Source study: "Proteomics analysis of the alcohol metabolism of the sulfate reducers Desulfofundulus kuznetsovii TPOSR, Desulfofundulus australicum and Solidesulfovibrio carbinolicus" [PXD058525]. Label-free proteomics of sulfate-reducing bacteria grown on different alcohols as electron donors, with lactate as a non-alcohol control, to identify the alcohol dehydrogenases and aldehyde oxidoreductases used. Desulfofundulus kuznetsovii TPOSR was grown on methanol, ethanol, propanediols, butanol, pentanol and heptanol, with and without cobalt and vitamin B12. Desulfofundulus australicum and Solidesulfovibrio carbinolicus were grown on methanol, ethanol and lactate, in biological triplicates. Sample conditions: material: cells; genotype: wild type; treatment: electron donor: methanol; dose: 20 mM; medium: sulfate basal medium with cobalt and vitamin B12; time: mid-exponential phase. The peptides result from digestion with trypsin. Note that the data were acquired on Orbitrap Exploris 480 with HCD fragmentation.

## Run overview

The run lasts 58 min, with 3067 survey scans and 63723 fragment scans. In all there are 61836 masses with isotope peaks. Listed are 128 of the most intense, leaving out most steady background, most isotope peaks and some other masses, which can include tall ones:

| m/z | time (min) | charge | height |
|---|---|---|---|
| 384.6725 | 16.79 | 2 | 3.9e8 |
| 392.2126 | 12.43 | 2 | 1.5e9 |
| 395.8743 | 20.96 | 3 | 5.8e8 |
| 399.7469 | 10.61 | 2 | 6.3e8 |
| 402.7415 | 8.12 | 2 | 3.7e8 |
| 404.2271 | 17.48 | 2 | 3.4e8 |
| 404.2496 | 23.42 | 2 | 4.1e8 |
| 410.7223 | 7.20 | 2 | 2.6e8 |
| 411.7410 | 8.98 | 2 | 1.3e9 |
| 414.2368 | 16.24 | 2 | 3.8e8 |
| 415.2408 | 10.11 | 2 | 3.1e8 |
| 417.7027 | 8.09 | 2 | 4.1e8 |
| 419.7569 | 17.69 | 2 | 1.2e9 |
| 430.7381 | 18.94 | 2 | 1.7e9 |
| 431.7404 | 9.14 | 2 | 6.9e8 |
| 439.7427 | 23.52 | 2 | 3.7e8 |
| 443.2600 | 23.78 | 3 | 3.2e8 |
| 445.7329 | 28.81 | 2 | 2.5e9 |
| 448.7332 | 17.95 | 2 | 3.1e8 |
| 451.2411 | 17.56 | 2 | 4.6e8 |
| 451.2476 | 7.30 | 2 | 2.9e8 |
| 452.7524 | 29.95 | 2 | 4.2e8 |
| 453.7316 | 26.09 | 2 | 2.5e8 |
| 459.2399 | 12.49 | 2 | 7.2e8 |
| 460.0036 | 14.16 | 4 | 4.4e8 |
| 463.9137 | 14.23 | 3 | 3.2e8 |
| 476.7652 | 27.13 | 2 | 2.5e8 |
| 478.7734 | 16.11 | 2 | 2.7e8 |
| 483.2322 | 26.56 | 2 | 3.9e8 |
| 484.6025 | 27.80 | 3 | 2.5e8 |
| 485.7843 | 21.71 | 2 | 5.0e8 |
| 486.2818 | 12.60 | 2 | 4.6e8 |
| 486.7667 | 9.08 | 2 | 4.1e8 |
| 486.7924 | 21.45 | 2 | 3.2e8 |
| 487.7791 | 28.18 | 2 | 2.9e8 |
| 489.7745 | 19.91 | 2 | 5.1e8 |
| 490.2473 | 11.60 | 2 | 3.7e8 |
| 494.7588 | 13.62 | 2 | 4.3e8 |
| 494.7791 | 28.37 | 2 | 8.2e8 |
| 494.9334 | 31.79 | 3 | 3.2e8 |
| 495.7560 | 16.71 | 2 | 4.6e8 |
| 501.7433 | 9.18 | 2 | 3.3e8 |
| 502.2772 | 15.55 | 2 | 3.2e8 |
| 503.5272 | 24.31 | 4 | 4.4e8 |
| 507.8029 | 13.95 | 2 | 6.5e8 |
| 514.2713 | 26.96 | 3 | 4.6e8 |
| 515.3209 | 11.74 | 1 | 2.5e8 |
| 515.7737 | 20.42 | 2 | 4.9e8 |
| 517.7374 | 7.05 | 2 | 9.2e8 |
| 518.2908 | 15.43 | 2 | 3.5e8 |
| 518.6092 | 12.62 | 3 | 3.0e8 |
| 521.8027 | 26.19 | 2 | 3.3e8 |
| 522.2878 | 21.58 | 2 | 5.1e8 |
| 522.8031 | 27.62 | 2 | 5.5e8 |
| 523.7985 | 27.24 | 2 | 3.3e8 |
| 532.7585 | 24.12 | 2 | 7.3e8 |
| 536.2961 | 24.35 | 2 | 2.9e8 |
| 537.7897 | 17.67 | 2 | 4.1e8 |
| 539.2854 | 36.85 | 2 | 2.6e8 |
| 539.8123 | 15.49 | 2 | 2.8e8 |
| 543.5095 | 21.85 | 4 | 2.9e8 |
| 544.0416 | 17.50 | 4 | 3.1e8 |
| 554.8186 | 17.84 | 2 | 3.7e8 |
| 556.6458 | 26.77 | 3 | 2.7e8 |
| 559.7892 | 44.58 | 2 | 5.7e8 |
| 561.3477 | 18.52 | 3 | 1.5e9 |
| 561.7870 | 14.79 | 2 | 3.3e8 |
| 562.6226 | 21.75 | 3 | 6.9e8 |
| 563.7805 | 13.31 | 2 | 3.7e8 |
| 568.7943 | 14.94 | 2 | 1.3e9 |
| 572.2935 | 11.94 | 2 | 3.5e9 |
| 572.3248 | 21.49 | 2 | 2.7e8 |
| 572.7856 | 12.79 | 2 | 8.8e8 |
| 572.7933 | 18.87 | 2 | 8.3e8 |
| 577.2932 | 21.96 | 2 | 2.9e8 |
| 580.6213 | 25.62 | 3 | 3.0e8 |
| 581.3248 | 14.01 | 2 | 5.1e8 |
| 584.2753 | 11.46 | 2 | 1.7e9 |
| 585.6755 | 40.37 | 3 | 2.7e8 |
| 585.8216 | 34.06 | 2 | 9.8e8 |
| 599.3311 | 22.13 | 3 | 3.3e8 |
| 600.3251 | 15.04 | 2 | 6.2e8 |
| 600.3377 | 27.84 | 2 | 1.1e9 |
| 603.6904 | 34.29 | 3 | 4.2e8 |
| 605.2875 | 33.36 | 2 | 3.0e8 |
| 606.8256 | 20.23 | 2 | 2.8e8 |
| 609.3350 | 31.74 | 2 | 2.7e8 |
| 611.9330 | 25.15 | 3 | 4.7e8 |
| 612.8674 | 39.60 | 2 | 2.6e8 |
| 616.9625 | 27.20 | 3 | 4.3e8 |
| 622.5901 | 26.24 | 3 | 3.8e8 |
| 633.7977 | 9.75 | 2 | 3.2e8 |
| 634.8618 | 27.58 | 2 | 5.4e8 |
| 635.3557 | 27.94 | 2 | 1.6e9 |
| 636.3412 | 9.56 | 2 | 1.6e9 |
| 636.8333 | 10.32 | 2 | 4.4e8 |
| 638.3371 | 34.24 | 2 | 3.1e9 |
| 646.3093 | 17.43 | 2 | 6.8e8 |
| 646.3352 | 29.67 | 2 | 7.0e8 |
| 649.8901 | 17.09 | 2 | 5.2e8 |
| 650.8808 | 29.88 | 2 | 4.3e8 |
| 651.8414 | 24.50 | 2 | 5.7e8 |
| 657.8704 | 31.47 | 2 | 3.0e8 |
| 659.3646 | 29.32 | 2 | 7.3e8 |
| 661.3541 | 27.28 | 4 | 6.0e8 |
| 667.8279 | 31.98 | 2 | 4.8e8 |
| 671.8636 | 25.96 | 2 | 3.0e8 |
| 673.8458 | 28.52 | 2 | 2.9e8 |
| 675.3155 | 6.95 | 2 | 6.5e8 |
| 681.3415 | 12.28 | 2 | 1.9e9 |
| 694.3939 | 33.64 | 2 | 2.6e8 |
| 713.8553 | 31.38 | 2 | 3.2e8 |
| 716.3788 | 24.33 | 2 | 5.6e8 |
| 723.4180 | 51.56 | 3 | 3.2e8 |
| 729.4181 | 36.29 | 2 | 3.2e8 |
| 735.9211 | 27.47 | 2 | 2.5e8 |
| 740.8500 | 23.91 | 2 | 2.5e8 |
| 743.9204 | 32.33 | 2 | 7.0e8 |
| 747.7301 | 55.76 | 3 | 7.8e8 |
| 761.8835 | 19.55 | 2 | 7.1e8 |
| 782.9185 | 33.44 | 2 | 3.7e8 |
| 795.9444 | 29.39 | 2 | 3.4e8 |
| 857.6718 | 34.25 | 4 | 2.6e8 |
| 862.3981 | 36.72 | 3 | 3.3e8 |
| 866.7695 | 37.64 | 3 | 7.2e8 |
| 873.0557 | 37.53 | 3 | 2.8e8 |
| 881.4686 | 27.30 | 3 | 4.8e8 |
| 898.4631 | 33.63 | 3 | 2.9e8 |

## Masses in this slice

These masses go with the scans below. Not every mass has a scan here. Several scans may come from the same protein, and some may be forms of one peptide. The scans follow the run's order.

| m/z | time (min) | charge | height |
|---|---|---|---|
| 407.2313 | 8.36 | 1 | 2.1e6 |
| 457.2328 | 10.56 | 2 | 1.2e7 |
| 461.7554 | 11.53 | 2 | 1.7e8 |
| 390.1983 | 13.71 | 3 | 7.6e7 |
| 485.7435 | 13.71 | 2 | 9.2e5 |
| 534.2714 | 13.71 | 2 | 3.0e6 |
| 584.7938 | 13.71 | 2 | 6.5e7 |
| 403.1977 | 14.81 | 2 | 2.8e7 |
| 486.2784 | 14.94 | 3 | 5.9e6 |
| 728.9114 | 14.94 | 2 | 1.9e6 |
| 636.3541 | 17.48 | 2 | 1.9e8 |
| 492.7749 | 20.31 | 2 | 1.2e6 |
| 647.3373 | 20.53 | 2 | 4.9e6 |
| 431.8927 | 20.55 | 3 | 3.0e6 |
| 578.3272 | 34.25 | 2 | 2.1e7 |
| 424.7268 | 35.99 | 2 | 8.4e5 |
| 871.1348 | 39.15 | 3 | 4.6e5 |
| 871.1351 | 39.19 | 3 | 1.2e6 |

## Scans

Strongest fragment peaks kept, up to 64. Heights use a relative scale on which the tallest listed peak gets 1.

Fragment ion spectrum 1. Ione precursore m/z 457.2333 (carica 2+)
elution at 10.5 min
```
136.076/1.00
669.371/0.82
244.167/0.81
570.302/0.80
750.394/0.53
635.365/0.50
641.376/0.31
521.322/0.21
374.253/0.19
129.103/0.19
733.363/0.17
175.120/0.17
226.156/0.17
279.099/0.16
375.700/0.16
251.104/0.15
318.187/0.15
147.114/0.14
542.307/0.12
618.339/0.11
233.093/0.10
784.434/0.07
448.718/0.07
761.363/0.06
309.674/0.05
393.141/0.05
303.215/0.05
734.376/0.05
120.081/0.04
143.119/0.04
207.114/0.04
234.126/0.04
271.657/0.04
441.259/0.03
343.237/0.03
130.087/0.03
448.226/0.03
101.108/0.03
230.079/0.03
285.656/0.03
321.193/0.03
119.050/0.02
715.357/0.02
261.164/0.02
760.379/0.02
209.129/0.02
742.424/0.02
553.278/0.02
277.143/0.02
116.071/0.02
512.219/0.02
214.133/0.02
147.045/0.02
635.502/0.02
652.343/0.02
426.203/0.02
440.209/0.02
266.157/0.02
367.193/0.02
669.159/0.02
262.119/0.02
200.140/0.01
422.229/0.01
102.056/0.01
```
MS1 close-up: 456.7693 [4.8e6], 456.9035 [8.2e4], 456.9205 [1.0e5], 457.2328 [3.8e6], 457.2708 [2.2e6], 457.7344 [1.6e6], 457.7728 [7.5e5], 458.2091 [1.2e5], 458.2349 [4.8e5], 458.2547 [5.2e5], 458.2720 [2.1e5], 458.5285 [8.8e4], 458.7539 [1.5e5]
Candidate peptides:
1) YDNFAKR | confident, 99%
From: Heterodisulfide reductase subunit A (C3Y92_17700, A0A4P6I4P8, Solidesulfovibrio carbinolicus)
Explained peaks: 136.076 is imm Y, 750.394 is y6, 635.365 is y5, 521.322 is y4, 374.253 is y3, 733.363 is y6-NH3, 175.120 is y1, 279.099 is b2, 375.700 is y6++, 251.104 is a2, 318.187 is y5++, 618.339 is y5-NH3, 448.718 is precursor-NH3++, 309.674 is y5-NH3++, 393.141 is b3, 303.215 is y2, 120.081 is imm F, 234.126 is internal NF-CO, 448.226 is precursor-H2O++, 101.108 is imm K, 230.079 is internal DN, 261.164 is y4++, 262.119 is internal NF, 200.140 is internal AK

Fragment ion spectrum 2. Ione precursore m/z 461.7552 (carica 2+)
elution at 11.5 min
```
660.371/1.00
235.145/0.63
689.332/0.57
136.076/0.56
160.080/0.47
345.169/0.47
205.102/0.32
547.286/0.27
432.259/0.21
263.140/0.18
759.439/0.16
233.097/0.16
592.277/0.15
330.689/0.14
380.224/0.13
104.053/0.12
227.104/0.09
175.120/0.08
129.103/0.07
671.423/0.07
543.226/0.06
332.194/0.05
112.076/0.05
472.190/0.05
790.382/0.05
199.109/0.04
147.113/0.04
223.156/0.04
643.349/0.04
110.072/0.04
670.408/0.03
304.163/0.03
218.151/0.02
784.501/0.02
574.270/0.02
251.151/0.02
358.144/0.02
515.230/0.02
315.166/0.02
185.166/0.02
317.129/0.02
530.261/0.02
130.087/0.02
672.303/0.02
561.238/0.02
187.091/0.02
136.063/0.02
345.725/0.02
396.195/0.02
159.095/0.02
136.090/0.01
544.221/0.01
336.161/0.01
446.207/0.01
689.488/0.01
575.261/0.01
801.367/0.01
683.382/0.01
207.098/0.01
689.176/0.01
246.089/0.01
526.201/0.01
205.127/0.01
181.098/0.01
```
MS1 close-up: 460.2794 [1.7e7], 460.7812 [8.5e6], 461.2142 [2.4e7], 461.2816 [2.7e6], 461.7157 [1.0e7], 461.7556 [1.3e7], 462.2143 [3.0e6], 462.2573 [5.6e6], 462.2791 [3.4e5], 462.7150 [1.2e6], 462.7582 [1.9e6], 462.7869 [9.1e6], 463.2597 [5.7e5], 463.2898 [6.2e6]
Candidate peptides:
1) YVLDKER | confident, 99%
From: Heterodisulfide reductase subunit A (C3Y92_17700, A0A4P6I4P8, Solidesulfovibrio carbinolicus)
Explained peaks: 660.371 is y5, 235.145 is a2, 136.076 is imm Y, 547.286 is y4, 432.259 is y3, 263.140 is b2, 759.439 is y6, 330.689 is y5++, 380.224 is y6++, 175.120 is y1, 643.349 is y5-NH3, 304.163 is y2, 530.261 is y4-NH3
Further peaks fit a co-eluting peptide: MTPEMNAK/2 at m/z 461.21, with 147.113 is y1, 218.151 is y2, 233.097 is b2, 332.194 is y3, 592.277 is y5, 689.332 is y6, 790.382 is y7

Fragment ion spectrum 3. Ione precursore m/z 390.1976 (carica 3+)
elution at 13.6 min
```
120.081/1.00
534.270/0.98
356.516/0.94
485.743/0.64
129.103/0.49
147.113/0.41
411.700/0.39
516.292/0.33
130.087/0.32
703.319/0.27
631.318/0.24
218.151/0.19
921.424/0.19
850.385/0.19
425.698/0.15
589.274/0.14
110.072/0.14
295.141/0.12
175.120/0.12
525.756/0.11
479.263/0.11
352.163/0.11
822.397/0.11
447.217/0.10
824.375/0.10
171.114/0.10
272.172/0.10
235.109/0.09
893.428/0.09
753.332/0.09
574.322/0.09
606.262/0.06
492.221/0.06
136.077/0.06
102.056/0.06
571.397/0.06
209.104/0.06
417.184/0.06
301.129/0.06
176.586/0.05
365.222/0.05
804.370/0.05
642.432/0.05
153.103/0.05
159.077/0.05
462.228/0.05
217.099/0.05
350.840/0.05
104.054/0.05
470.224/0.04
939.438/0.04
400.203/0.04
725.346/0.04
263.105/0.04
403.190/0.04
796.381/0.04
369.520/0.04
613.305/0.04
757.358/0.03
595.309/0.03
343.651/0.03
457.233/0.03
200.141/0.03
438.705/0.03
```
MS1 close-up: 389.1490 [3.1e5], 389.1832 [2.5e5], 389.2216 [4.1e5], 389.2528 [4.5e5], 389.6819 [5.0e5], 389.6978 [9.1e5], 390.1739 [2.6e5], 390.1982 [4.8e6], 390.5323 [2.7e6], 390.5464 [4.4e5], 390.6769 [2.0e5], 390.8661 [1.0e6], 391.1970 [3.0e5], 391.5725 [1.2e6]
Candidate peptides:
1) TPGRYDNFAK | confident, 99%
From: Heterodisulfide reductase subunit A (C3Y92_17700, A0A4P6I4P8, Solidesulfovibrio carbinolicus)
Explained peaks: 120.081 is imm F, 534.270 is y9++, 356.516 is y9+++, 485.743 is y8++, 129.103 is y1-H2O, 147.113 is y1, 130.087 is y1-NH3, 703.319 is internal PGRYDN, 218.151 is y2, 589.274 is internal PGRYD, 525.756 is y9-NH3++, 479.263 is y4, 171.114 is a2, 492.221 is internal GRYD, 136.077 is imm Y, 365.222 is y3, 804.370 is b7, 757.358 is y6, 457.233 is y7++, 200.141 is y2-H2O

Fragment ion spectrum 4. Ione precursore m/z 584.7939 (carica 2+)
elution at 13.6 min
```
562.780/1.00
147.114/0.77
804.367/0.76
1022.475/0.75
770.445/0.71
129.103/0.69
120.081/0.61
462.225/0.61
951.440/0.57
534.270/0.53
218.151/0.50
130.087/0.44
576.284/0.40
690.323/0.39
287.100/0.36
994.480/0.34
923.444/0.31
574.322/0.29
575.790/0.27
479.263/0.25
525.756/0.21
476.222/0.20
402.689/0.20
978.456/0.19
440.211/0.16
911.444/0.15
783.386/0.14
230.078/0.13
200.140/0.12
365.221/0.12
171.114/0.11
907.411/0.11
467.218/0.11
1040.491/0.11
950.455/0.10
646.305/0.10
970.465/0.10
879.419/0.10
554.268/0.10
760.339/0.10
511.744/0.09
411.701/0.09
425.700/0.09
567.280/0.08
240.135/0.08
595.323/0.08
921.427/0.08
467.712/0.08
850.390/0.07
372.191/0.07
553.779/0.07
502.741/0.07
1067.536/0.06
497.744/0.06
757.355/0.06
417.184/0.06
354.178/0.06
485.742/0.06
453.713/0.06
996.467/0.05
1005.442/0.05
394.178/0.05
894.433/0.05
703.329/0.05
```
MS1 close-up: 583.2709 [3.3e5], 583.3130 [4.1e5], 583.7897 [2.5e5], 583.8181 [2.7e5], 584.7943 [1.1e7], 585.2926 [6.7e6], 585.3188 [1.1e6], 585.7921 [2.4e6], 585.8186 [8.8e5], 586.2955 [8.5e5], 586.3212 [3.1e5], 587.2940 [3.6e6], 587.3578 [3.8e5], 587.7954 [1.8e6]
The same neutral mass as scan 3, at another charge and at about the same time. The peaks in common include scan 3's b7, y1, y2, y3, y4, y6, y8++ and y9++.
Candidate peptides:
1) TPGRYDNFAK | confident, 99%
From: Heterodisulfide reductase subunit A (C3Y92_17700, A0A4P6I4P8, Solidesulfovibrio carbinolicus)
Explained peaks: 147.114 is y1, 804.367 is b7, 1022.475 is b9, 129.103 is y1-H2O, 120.081 is imm F, 951.440 is b8, 534.270 is y9++, 218.151 is y2, 130.087 is y1-NH3, 576.284 is precursor-NH3++, 690.323 is b6, 994.480 is a9, 923.444 is a8, 575.790 is precursor-H2O++, 479.263 is y4, 525.756 is y9-NH3++, 476.222 is b8++, 402.689 is b7++, 230.078 is internal DN, 200.140 is y2-H2O, 365.221 is y3, 171.114 is a2, 467.218 is b8-H2O++, 511.744 is b9++, 467.712 is b8-NH3++, 502.741 is b9-H2O++, 1067.536 is y9, 757.355 is y6, 485.742 is y8++, 1005.442 is b9-NH3, 394.178 is b7-NH3++

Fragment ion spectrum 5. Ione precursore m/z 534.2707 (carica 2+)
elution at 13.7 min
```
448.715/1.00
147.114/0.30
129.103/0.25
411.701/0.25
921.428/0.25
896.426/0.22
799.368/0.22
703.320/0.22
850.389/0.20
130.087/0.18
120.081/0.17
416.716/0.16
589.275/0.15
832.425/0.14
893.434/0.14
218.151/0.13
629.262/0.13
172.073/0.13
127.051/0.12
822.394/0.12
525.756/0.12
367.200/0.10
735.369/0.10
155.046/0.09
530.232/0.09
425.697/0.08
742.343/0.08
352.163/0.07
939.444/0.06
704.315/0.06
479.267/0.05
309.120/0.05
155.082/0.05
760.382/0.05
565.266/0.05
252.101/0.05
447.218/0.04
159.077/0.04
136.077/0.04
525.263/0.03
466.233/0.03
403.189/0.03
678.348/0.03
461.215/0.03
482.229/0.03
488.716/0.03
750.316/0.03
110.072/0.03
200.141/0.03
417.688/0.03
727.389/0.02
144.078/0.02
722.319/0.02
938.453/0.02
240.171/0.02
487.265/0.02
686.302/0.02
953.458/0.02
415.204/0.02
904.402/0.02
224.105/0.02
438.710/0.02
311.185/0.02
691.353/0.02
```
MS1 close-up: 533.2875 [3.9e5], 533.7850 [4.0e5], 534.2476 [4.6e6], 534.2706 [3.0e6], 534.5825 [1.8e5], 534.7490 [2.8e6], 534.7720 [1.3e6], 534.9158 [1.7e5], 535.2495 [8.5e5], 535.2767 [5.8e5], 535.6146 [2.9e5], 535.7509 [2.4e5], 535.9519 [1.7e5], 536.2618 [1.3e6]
Relative to scan 3, the neutral mass is about 101.04 Da lighter. The two peak together, so the shorter may have broken off the longer in the ion source. Shared peaks include scan 3's y1, y2 and y4. Shifted by that mass: that scan's b7 to 703.320 (b6 here).
Candidate peptides:
1) PGRYDNFAK | confident, 99%
From: Heterodisulfide reductase subunit A (C3Y92_17700, A0A4P6I4P8, Solidesulfovibrio carbinolicus)
Explained peaks: 448.715 is y7-NH3++, 147.114 is y1, 129.103 is y1-H2O, 921.428 is b8, 896.426 is y7-NH3, 703.320 is b6, 850.389 is b7, 130.087 is y1-NH3, 120.081 is imm F, 589.275 is b5, 893.434 is a8, 218.151 is y2, 822.394 is a7, 525.756 is precursor-NH3++, 425.697 is b7++, 352.163 is b6++, 479.267 is y4, 155.082 is b2, 136.077 is imm Y, 525.263 is precursor-H2O++, 461.215 is b8++, 200.141 is y2-H2O, 953.458 is y8-NH3, 904.402 is b8-NH3, 311.185 is b3

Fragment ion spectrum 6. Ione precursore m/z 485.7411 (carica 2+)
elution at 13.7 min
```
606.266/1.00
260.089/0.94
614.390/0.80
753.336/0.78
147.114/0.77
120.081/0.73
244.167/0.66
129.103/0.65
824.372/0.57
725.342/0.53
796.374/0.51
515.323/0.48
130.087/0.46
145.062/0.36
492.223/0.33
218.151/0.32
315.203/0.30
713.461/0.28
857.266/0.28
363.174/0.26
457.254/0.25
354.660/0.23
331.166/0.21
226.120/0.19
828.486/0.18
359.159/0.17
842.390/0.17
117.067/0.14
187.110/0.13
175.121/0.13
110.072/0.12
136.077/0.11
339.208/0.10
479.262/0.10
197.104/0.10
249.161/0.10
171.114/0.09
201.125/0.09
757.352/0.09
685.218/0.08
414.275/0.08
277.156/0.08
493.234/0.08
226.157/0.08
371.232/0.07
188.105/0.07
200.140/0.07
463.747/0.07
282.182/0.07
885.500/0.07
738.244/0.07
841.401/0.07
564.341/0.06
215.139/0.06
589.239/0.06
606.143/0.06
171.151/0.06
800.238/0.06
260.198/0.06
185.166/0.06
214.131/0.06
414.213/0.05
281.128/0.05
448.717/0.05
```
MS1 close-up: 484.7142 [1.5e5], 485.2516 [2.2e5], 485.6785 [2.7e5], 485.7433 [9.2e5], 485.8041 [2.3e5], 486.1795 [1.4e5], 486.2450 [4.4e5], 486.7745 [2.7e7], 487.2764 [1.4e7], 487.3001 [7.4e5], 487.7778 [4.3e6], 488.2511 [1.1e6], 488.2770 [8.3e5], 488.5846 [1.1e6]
Relative to scan 5, this peptide measures about 97.06 Da lighter. The two peak together, so the shorter may have broken off the longer in the ion source. The peaks in common include that scan's y1, y2 and y4. Moved by the same mass: that scan's b3 to 214.131 (b2 here), b5 to 492.223 (b4 here), b6 to 606.266 (b5 here), b7 to 753.336 (b6 here), b8 to 824.372 (b7 here).
Candidate peptides:
1) GRYDNFAK | confident, 98%
From: Heterodisulfide reductase subunit A (C3Y92_17700, A0A4P6I4P8, Solidesulfovibrio carbinolicus)
Explained peaks: 606.266 is b5, 753.336 is b6, 147.114 is y1, 120.081 is imm F, 129.103 is y1-H2O, 824.372 is b7, 725.342 is a6, 796.374 is a7, 130.087 is y1-NH3, 492.223 is b4, 218.151 is y2, 136.077 is imm Y, 479.262 is y4, 197.104 is b2-NH3, 201.125 is y2-NH3, 757.352 is y6, 200.140 is y2-H2O, 589.239 is b5-NH3, 214.131 is b2, 448.717 is y7-NH3++

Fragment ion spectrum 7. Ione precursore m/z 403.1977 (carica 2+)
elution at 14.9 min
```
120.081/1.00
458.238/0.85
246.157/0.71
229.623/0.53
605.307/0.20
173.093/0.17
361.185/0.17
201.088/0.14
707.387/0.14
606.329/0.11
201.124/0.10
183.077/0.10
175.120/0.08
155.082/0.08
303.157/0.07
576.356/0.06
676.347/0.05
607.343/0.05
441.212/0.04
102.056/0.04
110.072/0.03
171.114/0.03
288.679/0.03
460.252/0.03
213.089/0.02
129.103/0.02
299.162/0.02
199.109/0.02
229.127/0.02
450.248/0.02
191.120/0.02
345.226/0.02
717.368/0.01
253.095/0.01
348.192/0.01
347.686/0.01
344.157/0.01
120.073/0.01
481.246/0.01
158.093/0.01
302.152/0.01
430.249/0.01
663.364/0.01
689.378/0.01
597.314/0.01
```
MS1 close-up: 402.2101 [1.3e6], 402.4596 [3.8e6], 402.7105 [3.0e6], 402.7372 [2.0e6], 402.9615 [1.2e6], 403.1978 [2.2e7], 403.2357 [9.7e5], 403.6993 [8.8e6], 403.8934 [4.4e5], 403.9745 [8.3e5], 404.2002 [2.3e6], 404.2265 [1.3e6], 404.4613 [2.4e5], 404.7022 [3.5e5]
Candidate peptides:
1) EAFPDAR | confident, 99%
From: Heterodisulfide reductase subunit A (C3Y92_17700, A0A4P6I4P8, Solidesulfovibrio carbinolicus)
Explained peaks: 120.081 is imm F, 458.238 is y4, 246.157 is y2, 229.623 is y4++, 605.307 is y5, 173.093 is a2, 361.185 is y3, 201.088 is b2, 183.077 is b2-H2O, 175.120 is y1, 303.157 is y5++, 676.347 is y6, 441.212 is y4-NH3, 102.056 is a1, 213.089 is internal PD, 229.127 is y2-NH3, 344.157 is y3-NH3, 158.093 is y1-NH3

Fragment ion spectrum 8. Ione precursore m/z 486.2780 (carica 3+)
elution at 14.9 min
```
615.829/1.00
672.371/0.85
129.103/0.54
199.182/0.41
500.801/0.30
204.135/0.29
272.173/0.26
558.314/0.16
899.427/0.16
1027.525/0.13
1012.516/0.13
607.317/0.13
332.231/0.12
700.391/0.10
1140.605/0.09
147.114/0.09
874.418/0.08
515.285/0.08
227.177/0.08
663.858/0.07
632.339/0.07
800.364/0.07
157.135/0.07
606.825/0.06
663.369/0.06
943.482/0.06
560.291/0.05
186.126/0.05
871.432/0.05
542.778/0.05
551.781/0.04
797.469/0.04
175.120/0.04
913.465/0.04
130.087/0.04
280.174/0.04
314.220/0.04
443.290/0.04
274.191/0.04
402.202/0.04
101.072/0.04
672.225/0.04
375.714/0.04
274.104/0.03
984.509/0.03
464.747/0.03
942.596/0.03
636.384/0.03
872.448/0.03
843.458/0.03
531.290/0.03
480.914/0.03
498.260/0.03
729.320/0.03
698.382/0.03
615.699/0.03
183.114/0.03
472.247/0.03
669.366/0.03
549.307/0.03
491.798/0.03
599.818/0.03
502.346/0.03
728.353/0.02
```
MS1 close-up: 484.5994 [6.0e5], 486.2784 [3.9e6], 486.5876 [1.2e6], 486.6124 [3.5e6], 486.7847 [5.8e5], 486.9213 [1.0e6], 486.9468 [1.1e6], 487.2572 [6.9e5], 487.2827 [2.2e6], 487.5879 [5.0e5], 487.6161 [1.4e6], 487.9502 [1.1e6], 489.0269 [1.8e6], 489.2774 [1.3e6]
Candidate peptides:
1) ILDDDRINAVKGK | confident, 99%
From: Heterodisulfide reductase subunit A (C3Y92_17700, A0A4P6I4P8, Solidesulfovibrio carbinolicus)
Explained peaks: 615.829 is y11++, 672.371 is y12++, 129.103 is y1-H2O, 199.182 is a2, 500.801 is y9++, 204.135 is y2, 558.314 is y10++, 607.317 is y11-NH3++, 332.231 is y3, 147.114 is y1, 227.177 is b2, 663.858 is y12-NH3++, 606.825 is y11-H2O++, 663.369 is y12-H2O++, 186.126 is y2-H2O, 130.087 is y1-NH3, 314.220 is y3-H2O, 443.290 is y8++, 549.307 is y10-H2O++, 491.798 is y9-H2O++

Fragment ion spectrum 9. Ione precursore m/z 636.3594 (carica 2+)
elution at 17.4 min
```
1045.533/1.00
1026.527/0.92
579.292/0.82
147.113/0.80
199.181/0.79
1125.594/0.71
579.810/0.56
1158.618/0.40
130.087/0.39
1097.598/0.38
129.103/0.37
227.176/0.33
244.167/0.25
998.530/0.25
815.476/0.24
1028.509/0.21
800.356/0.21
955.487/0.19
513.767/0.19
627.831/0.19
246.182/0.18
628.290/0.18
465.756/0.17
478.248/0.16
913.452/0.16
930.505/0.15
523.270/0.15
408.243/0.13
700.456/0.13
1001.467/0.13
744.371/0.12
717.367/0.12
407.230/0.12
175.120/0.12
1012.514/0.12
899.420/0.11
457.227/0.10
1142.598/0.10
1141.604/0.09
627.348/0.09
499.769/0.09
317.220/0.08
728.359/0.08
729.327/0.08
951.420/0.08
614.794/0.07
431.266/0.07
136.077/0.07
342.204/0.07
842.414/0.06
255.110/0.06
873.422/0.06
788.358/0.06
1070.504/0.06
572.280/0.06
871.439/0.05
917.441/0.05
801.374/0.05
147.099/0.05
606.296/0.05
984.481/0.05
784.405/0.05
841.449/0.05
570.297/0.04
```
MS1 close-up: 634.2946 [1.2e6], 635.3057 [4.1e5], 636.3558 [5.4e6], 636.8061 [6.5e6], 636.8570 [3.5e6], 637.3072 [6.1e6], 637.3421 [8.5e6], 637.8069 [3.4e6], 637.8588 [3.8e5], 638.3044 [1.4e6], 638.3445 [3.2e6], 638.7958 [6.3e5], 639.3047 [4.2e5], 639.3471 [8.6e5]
Relative to scan 8, this peptide measures about 185.11 Da lighter. The peaks in common include scan 8's b2 and y1. Moved by the same mass, divided by the ion's charge: that scan's y9++ to 408.243 (y7++ here), y10++ to 465.756 (y8++ here), y11++ to 523.270 (y9++ here), y12++ to 579.810 (y10++ here).
Candidate peptides:
1) ILDDDRINAVK | probable, 90%
From: Heterodisulfide reductase subunit A (C3Y92_17700, A0A4P6I4P8, Solidesulfovibrio carbinolicus)
Explained peaks: 1045.533 is y9, 1026.527 is b9, 147.113 is y1, 199.181 is a2, 1125.594 is b10, 579.810 is y10++, 1158.618 is y10, 130.087 is y1-NH3, 1097.598 is a10, 129.103 is y1-H2O, 227.176 is b2, 998.530 is a9, 815.476 is y7, 1028.509 is y9-NH3, 955.487 is b8, 513.767 is b9++, 246.182 is y2, 465.756 is y8++, 478.248 is b8++, 930.505 is y8, 523.270 is y9++, 408.243 is y7++, 700.456 is y6, 457.227 is b4, 627.348 is precursor-H2O++, 317.220 is y3, 728.359 is b6, 431.266 is y4, 342.204 is b3, 841.449 is b7
Further peaks fit a co-eluting peptide: DRQEATSYFR/2 at m/z 636.81, with 175.120 is y1, 744.371 is y6, 788.358 is b7, 951.420 is b8, 1001.467 is y8

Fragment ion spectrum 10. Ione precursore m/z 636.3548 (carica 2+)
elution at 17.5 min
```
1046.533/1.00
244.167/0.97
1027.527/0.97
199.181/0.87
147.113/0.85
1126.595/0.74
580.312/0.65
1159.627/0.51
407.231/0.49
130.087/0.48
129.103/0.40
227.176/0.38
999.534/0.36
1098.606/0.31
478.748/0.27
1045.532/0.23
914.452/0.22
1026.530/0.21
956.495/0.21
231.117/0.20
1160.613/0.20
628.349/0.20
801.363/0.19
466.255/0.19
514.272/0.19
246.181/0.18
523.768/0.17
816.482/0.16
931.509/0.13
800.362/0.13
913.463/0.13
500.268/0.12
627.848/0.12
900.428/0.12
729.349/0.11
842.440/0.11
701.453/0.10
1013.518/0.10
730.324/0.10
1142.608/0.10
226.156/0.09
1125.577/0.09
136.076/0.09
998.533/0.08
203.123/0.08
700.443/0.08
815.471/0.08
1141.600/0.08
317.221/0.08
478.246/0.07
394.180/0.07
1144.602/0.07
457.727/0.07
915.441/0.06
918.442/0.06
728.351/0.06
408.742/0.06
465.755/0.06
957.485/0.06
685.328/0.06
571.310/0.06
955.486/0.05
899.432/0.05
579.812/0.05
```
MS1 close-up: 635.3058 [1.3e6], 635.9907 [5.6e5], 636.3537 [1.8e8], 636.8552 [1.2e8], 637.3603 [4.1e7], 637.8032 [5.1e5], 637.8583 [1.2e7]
The same precursor as scan 9 and at about the same time. Recurring here: scan 9's y1, y2, y3, y6, y7, y8++, y9 and y10++.
Candidate peptides:
1) ILDDDRINAVK | confident, 99%
From: Heterodisulfide reductase subunit A (C3Y92_17700, A0A4P6I4P8, Solidesulfovibrio carbinolicus)
Explained peaks: 1027.527 is y9-H2O, 199.181 is a2, 147.113 is y1, 130.087 is y1-NH3, 129.103 is y1-H2O, 227.176 is b2, 1045.532 is y9, 1026.530 is b9, 514.272 is y9-H2O++, 246.181 is y2, 913.463 is y8-NH3, 627.848 is precursor-NH3++, 1142.608 is y10-NH3 13C, 1125.577 is b10, 998.533 is a9, 700.443 is y6, 815.471 is y7, 1141.600 is y10-NH3, 317.221 is y3, 478.246 is b8++, 728.351 is b6, 465.755 is y8++, 955.486 is b8, 579.812 is y10++

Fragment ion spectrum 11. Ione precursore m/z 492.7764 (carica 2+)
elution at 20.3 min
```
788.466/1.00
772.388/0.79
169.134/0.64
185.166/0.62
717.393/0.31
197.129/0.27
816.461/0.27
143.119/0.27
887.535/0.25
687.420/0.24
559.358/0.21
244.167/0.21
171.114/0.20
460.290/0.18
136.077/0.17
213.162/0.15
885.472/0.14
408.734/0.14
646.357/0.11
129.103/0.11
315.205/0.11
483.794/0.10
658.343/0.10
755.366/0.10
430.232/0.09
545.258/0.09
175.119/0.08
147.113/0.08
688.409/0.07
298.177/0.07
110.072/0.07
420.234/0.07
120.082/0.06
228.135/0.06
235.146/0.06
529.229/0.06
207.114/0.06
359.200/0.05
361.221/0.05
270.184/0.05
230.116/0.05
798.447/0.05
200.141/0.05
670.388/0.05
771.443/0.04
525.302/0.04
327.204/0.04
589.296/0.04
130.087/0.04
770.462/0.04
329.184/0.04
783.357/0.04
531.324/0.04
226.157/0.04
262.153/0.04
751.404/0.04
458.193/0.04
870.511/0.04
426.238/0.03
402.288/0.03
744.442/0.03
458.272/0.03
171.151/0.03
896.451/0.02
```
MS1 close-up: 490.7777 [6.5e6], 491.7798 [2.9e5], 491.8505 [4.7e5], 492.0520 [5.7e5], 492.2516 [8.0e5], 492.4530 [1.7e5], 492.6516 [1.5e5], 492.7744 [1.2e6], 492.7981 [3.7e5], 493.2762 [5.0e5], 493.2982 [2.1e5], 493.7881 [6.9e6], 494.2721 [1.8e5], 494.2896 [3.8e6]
Candidate peptides:
1) VINLDDAPK | confident, 99%
From: Heterodisulfide reductase subunit A (C3Y92_17700, A0A4P6I4P8, Solidesulfovibrio carbinolicus)
Explained peaks: 772.388 is y7, 185.166 is a2, 244.167 is y2, 213.162 is b2, 885.472 is y8, 129.103 is y1-H2O, 315.205 is y3, 658.343 is y6, 755.366 is y7-NH3, 430.232 is y4, 545.258 is y5, 147.113 is y1, 298.177 is y3-NH3, 327.204 is b3, 130.087 is y1-NH3, 226.157 is y2-H2O, 458.193 is internal NLDD

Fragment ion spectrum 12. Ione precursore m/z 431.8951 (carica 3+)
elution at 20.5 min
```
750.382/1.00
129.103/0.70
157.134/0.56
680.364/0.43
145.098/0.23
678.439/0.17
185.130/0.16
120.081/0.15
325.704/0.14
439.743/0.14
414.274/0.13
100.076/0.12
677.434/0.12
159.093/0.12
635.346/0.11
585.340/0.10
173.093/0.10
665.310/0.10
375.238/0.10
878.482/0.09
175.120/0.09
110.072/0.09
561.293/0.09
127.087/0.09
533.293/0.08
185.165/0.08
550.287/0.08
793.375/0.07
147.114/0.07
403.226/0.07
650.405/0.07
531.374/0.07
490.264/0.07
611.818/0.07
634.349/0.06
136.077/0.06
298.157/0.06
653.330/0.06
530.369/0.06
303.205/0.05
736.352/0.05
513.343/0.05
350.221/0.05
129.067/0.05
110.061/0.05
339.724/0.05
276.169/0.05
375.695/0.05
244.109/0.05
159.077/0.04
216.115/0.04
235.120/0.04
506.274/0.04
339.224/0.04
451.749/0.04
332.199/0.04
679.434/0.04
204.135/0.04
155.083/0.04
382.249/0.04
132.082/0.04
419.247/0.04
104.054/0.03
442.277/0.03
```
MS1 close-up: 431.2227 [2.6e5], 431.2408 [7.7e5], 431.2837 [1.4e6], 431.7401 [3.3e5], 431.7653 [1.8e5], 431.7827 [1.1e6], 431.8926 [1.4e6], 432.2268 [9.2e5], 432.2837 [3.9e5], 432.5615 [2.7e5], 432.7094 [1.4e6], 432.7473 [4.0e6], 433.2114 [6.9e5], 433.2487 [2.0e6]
Candidate peptides:
1) ATGWKPYDVTR | confident, 99%
From: Heterodisulfide reductase subunit A (C3Y92_17700, A0A4P6I4P8, Solidesulfovibrio carbinolicus)
Explained peaks: 750.382 is y6, 145.098 is a2, 439.743 is y7++, 159.093 is imm W, 173.093 is b2, 375.238 is y3, 878.482 is y7, 175.120 is y1, 561.293 is y9++, 490.264 is y4, 611.818 is y10++, 136.077 is imm Y, 653.330 is y5, 276.169 is y2, 375.695 is y6++, 155.083 is b2-H2O

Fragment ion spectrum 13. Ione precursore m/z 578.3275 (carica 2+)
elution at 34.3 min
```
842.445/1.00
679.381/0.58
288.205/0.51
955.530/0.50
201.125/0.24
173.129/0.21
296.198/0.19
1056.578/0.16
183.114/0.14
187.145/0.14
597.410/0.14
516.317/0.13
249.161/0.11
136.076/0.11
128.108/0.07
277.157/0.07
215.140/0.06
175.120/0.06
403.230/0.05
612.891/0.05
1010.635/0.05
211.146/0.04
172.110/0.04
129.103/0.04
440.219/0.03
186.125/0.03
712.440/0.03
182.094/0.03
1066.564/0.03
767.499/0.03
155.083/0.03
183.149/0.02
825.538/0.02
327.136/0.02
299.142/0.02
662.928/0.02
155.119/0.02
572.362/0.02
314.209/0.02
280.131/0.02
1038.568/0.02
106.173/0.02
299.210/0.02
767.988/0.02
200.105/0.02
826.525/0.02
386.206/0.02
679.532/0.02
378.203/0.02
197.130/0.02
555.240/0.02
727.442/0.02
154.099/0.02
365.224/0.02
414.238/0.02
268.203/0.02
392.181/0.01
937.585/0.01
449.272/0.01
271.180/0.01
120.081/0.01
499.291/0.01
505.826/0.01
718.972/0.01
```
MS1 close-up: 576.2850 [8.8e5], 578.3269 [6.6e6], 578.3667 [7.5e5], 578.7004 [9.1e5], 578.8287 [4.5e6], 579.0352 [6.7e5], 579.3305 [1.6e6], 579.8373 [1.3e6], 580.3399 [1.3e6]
Candidate peptides:
1) VTIYYIDLR | confident, 99%
From: Heterodisulfide reductase subunit A (C3Y92_17700, A0A4P6I4P8, Solidesulfovibrio carbinolicus)
Explained peaks: 842.445 is y6, 679.381 is y5, 288.205 is y2, 955.530 is y7, 201.125 is b2, 173.129 is a2, 296.198 is b3-H2O, 1056.578 is y8, 183.114 is b2-H2O, 187.145 is internal TI-CO, 516.317 is y4, 249.161 is internal IY-CO, 136.076 is imm Y, 277.157 is internal IY, 215.140 is internal TI, 175.120 is y1, 403.230 is y3, 440.219 is internal IYY, 327.136 is internal YY, 299.142 is internal YY-CO, 314.209 is b3, 1038.568 is y8-H2O, 386.206 is y3-NH3, 378.203 is internal TIY, 197.130 is internal TI-H2O, 392.181 is internal YID, 271.180 is y2-NH3, 499.291 is y4-NH3

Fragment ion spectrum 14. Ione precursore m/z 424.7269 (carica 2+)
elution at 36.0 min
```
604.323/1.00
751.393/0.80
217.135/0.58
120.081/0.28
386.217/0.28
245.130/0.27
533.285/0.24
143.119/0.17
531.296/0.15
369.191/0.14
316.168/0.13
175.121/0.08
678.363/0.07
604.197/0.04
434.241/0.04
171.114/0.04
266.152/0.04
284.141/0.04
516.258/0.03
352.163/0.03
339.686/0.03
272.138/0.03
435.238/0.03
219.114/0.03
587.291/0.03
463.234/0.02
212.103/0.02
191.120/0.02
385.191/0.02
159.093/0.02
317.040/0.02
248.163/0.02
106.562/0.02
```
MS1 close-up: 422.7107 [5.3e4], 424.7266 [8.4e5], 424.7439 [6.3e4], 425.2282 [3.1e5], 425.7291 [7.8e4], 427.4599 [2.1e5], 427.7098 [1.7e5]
Candidate peptides:
1) PFAFPNR | confident, 99%
From: Heterodisulfide reductase subunit A (C3Y92_17700, A0A4P6I4P8, Solidesulfovibrio carbinolicus)
Explained peaks: 604.323 is y5, 751.393 is y6, 217.135 is a2, 120.081 is imm F, 386.217 is y3, 245.130 is b2, 533.285 is y4, 369.191 is y3-NH3, 316.168 is b3, 175.121 is y1, 516.258 is y4-NH3, 272.138 is y2-NH3, 219.114 is internal FA, 587.291 is y5-NH3, 463.234 is b4, 212.103 is internal PN, 191.120 is internal FA-CO

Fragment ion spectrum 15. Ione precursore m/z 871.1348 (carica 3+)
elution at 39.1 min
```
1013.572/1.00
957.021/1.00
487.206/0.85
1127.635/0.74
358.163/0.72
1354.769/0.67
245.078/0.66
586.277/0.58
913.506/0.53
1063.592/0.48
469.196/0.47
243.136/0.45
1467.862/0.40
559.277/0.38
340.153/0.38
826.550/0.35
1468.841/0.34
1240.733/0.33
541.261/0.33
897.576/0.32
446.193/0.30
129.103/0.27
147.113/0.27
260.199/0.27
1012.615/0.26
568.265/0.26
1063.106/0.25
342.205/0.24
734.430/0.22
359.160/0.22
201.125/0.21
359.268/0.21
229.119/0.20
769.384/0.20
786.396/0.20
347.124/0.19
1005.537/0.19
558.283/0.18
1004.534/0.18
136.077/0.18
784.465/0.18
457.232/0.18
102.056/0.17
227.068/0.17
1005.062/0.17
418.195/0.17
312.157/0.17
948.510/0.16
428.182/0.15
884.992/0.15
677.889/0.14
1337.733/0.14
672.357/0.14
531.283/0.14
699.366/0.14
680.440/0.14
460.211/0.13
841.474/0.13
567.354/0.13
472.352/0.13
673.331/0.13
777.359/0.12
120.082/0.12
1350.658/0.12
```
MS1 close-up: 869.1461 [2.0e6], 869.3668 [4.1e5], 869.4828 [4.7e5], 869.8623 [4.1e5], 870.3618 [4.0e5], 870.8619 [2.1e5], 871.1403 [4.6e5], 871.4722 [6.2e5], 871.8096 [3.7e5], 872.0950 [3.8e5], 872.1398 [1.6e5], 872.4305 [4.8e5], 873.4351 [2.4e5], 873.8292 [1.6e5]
Candidate peptides:
1) EDLEVLSGSDVINLDDAPKEIVLK | confident, 99%
From: Heterodisulfide reductase subunit A (C3Y92_17700, A0A4P6I4P8, Solidesulfovibrio carbinolicus)
Explained peaks: 1013.572 is y19++, 957.021 is y18++, 487.206 is b4, 1127.635 is y10, 358.163 is b3, 1354.769 is y12, 245.078 is b2, 586.277 is b5, 913.506 is y17++, 469.196 is b4-H2O, 243.136 is internal LE, 1467.862 is y13, 340.153 is b3-H2O, 826.550 is y7, 1240.733 is y11, 897.576 is y8, 129.103 is y1-H2O, 147.113 is y1, 260.199 is y2, 1012.615 is y9, 568.265 is b5-H2O, 1063.106 is y20++, 342.205 is internal LEV, 734.430 is y13++, 359.160 is internal GSDV, 201.125 is internal LS, 359.268 is y3, 229.119 is internal DL, 786.396 is b7, 347.124 is internal SGSD, 558.283 is a5, 457.232 is internal DLEV, 102.056 is a1, 227.068 is b2-H2O, 1005.062 is y19-NH3++, 948.510 is y18-NH3++, 884.992 is y16++, 677.889 is y12++, 1337.733 is y12-NH3, 699.366 is b6, 680.440 is internal PKEIVL, 841.474 is y15++, 567.354 is internal PKEIV, 472.352 is y4

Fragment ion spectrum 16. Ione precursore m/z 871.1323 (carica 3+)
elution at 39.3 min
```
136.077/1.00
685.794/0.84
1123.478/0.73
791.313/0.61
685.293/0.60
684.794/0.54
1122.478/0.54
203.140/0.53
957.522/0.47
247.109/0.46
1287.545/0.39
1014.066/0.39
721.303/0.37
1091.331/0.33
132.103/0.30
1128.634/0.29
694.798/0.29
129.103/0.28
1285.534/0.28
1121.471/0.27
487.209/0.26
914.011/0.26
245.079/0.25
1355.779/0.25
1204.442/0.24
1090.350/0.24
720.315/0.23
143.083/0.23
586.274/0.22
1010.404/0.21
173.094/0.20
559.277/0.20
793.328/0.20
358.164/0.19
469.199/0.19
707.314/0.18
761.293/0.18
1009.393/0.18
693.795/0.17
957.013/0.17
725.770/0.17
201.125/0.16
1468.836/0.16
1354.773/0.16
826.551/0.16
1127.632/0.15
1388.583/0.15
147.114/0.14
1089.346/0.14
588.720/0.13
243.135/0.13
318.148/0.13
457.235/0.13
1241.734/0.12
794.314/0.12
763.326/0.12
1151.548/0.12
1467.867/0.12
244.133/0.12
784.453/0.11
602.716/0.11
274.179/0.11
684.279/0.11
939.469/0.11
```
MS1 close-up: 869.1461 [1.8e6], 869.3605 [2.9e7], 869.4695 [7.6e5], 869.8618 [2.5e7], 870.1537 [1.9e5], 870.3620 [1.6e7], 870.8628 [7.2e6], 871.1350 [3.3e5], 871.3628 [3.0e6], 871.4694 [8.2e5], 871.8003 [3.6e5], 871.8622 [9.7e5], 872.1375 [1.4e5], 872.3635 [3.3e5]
The same precursor as scan 15 and at about the same time. Recurring here: scan 15's b4, b5, y1, y7, y10, y12, y13 and y18++.
Candidate peptides:
1) EDLEVLSGSDVINLDDAPKEIVLK | probable, 90%
From: Heterodisulfide reductase subunit A (C3Y92_17700, A0A4P6I4P8, Solidesulfovibrio carbinolicus)
Explained peaks: 129.103 is y1-H2O, 487.209 is b4, 245.079 is b2, 1355.779 is y12 13C, 586.274 is b5, 358.164 is b3, 469.199 is b4-H2O, 957.013 is y18++, 1354.773 is y12, 826.551 is y7, 1127.632 is y10, 147.114 is y1, 1467.867 is y13

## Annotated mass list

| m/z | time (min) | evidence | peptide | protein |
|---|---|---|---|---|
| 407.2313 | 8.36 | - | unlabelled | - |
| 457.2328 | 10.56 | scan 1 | YDNFAKR | Heterodisulfide reductase subunit A (A0A4P6I4P8) |
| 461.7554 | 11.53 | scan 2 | YVLDKER | Heterodisulfide reductase subunit A (A0A4P6I4P8) |
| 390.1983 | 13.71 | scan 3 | TPGRYDNFAK | Heterodisulfide reductase subunit A (A0A4P6I4P8) |
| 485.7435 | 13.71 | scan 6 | GRYDNFAK | Heterodisulfide reductase subunit A (A0A4P6I4P8) |
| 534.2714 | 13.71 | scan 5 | PGRYDNFAK | Heterodisulfide reductase subunit A (A0A4P6I4P8) |
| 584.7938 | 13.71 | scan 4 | TPGRYDNFAK | Heterodisulfide reductase subunit A (A0A4P6I4P8) |
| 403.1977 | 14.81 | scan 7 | EAFPDAR | Heterodisulfide reductase subunit A (A0A4P6I4P8) |
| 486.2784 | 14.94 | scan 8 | ILDDDRINAVKGK | Heterodisulfide reductase subunit A (A0A4P6I4P8) |
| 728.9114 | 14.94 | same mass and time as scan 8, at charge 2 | ILDDDRINAVKGK | Heterodisulfide reductase subunit A (A0A4P6I4P8) |
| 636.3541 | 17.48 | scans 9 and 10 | ILDDDRINAVK | Heterodisulfide reductase subunit A (A0A4P6I4P8) |
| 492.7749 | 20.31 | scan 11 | VINLDDAPK | Heterodisulfide reductase subunit A (A0A4P6I4P8) |
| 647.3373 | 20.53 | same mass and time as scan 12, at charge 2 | ATGWKPYDVTR | Heterodisulfide reductase subunit A (A0A4P6I4P8) |
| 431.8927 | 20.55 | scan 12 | ATGWKPYDVTR | Heterodisulfide reductase subunit A (A0A4P6I4P8) |
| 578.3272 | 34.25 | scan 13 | VTIYYIDLR | Heterodisulfide reductase subunit A (A0A4P6I4P8) |
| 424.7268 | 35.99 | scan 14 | PFAFPNR | Heterodisulfide reductase subunit A (A0A4P6I4P8) |
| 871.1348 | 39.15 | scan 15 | EDLEVLSGSDVINLDDAPKEIVLK | Heterodisulfide reductase subunit A (A0A4P6I4P8) |
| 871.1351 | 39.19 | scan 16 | EDLEVLSGSDVINLDDAPKEIVLK | Heterodisulfide reductase subunit A (A0A4P6I4P8) |

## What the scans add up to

- Scans 1, 2, 3, 4, 5, 6, 7, 8, 9, 10, 11, 12, 13, 14, 15 and 16: 13 peptides of Heterodisulfide reductase subunit A (C3Y92_17700, A0A4P6I4P8, Solidesulfovibrio carbinolicus). These scans cover residues 138-151, 155-178, 185-195 and 273-312 of its 413 residues.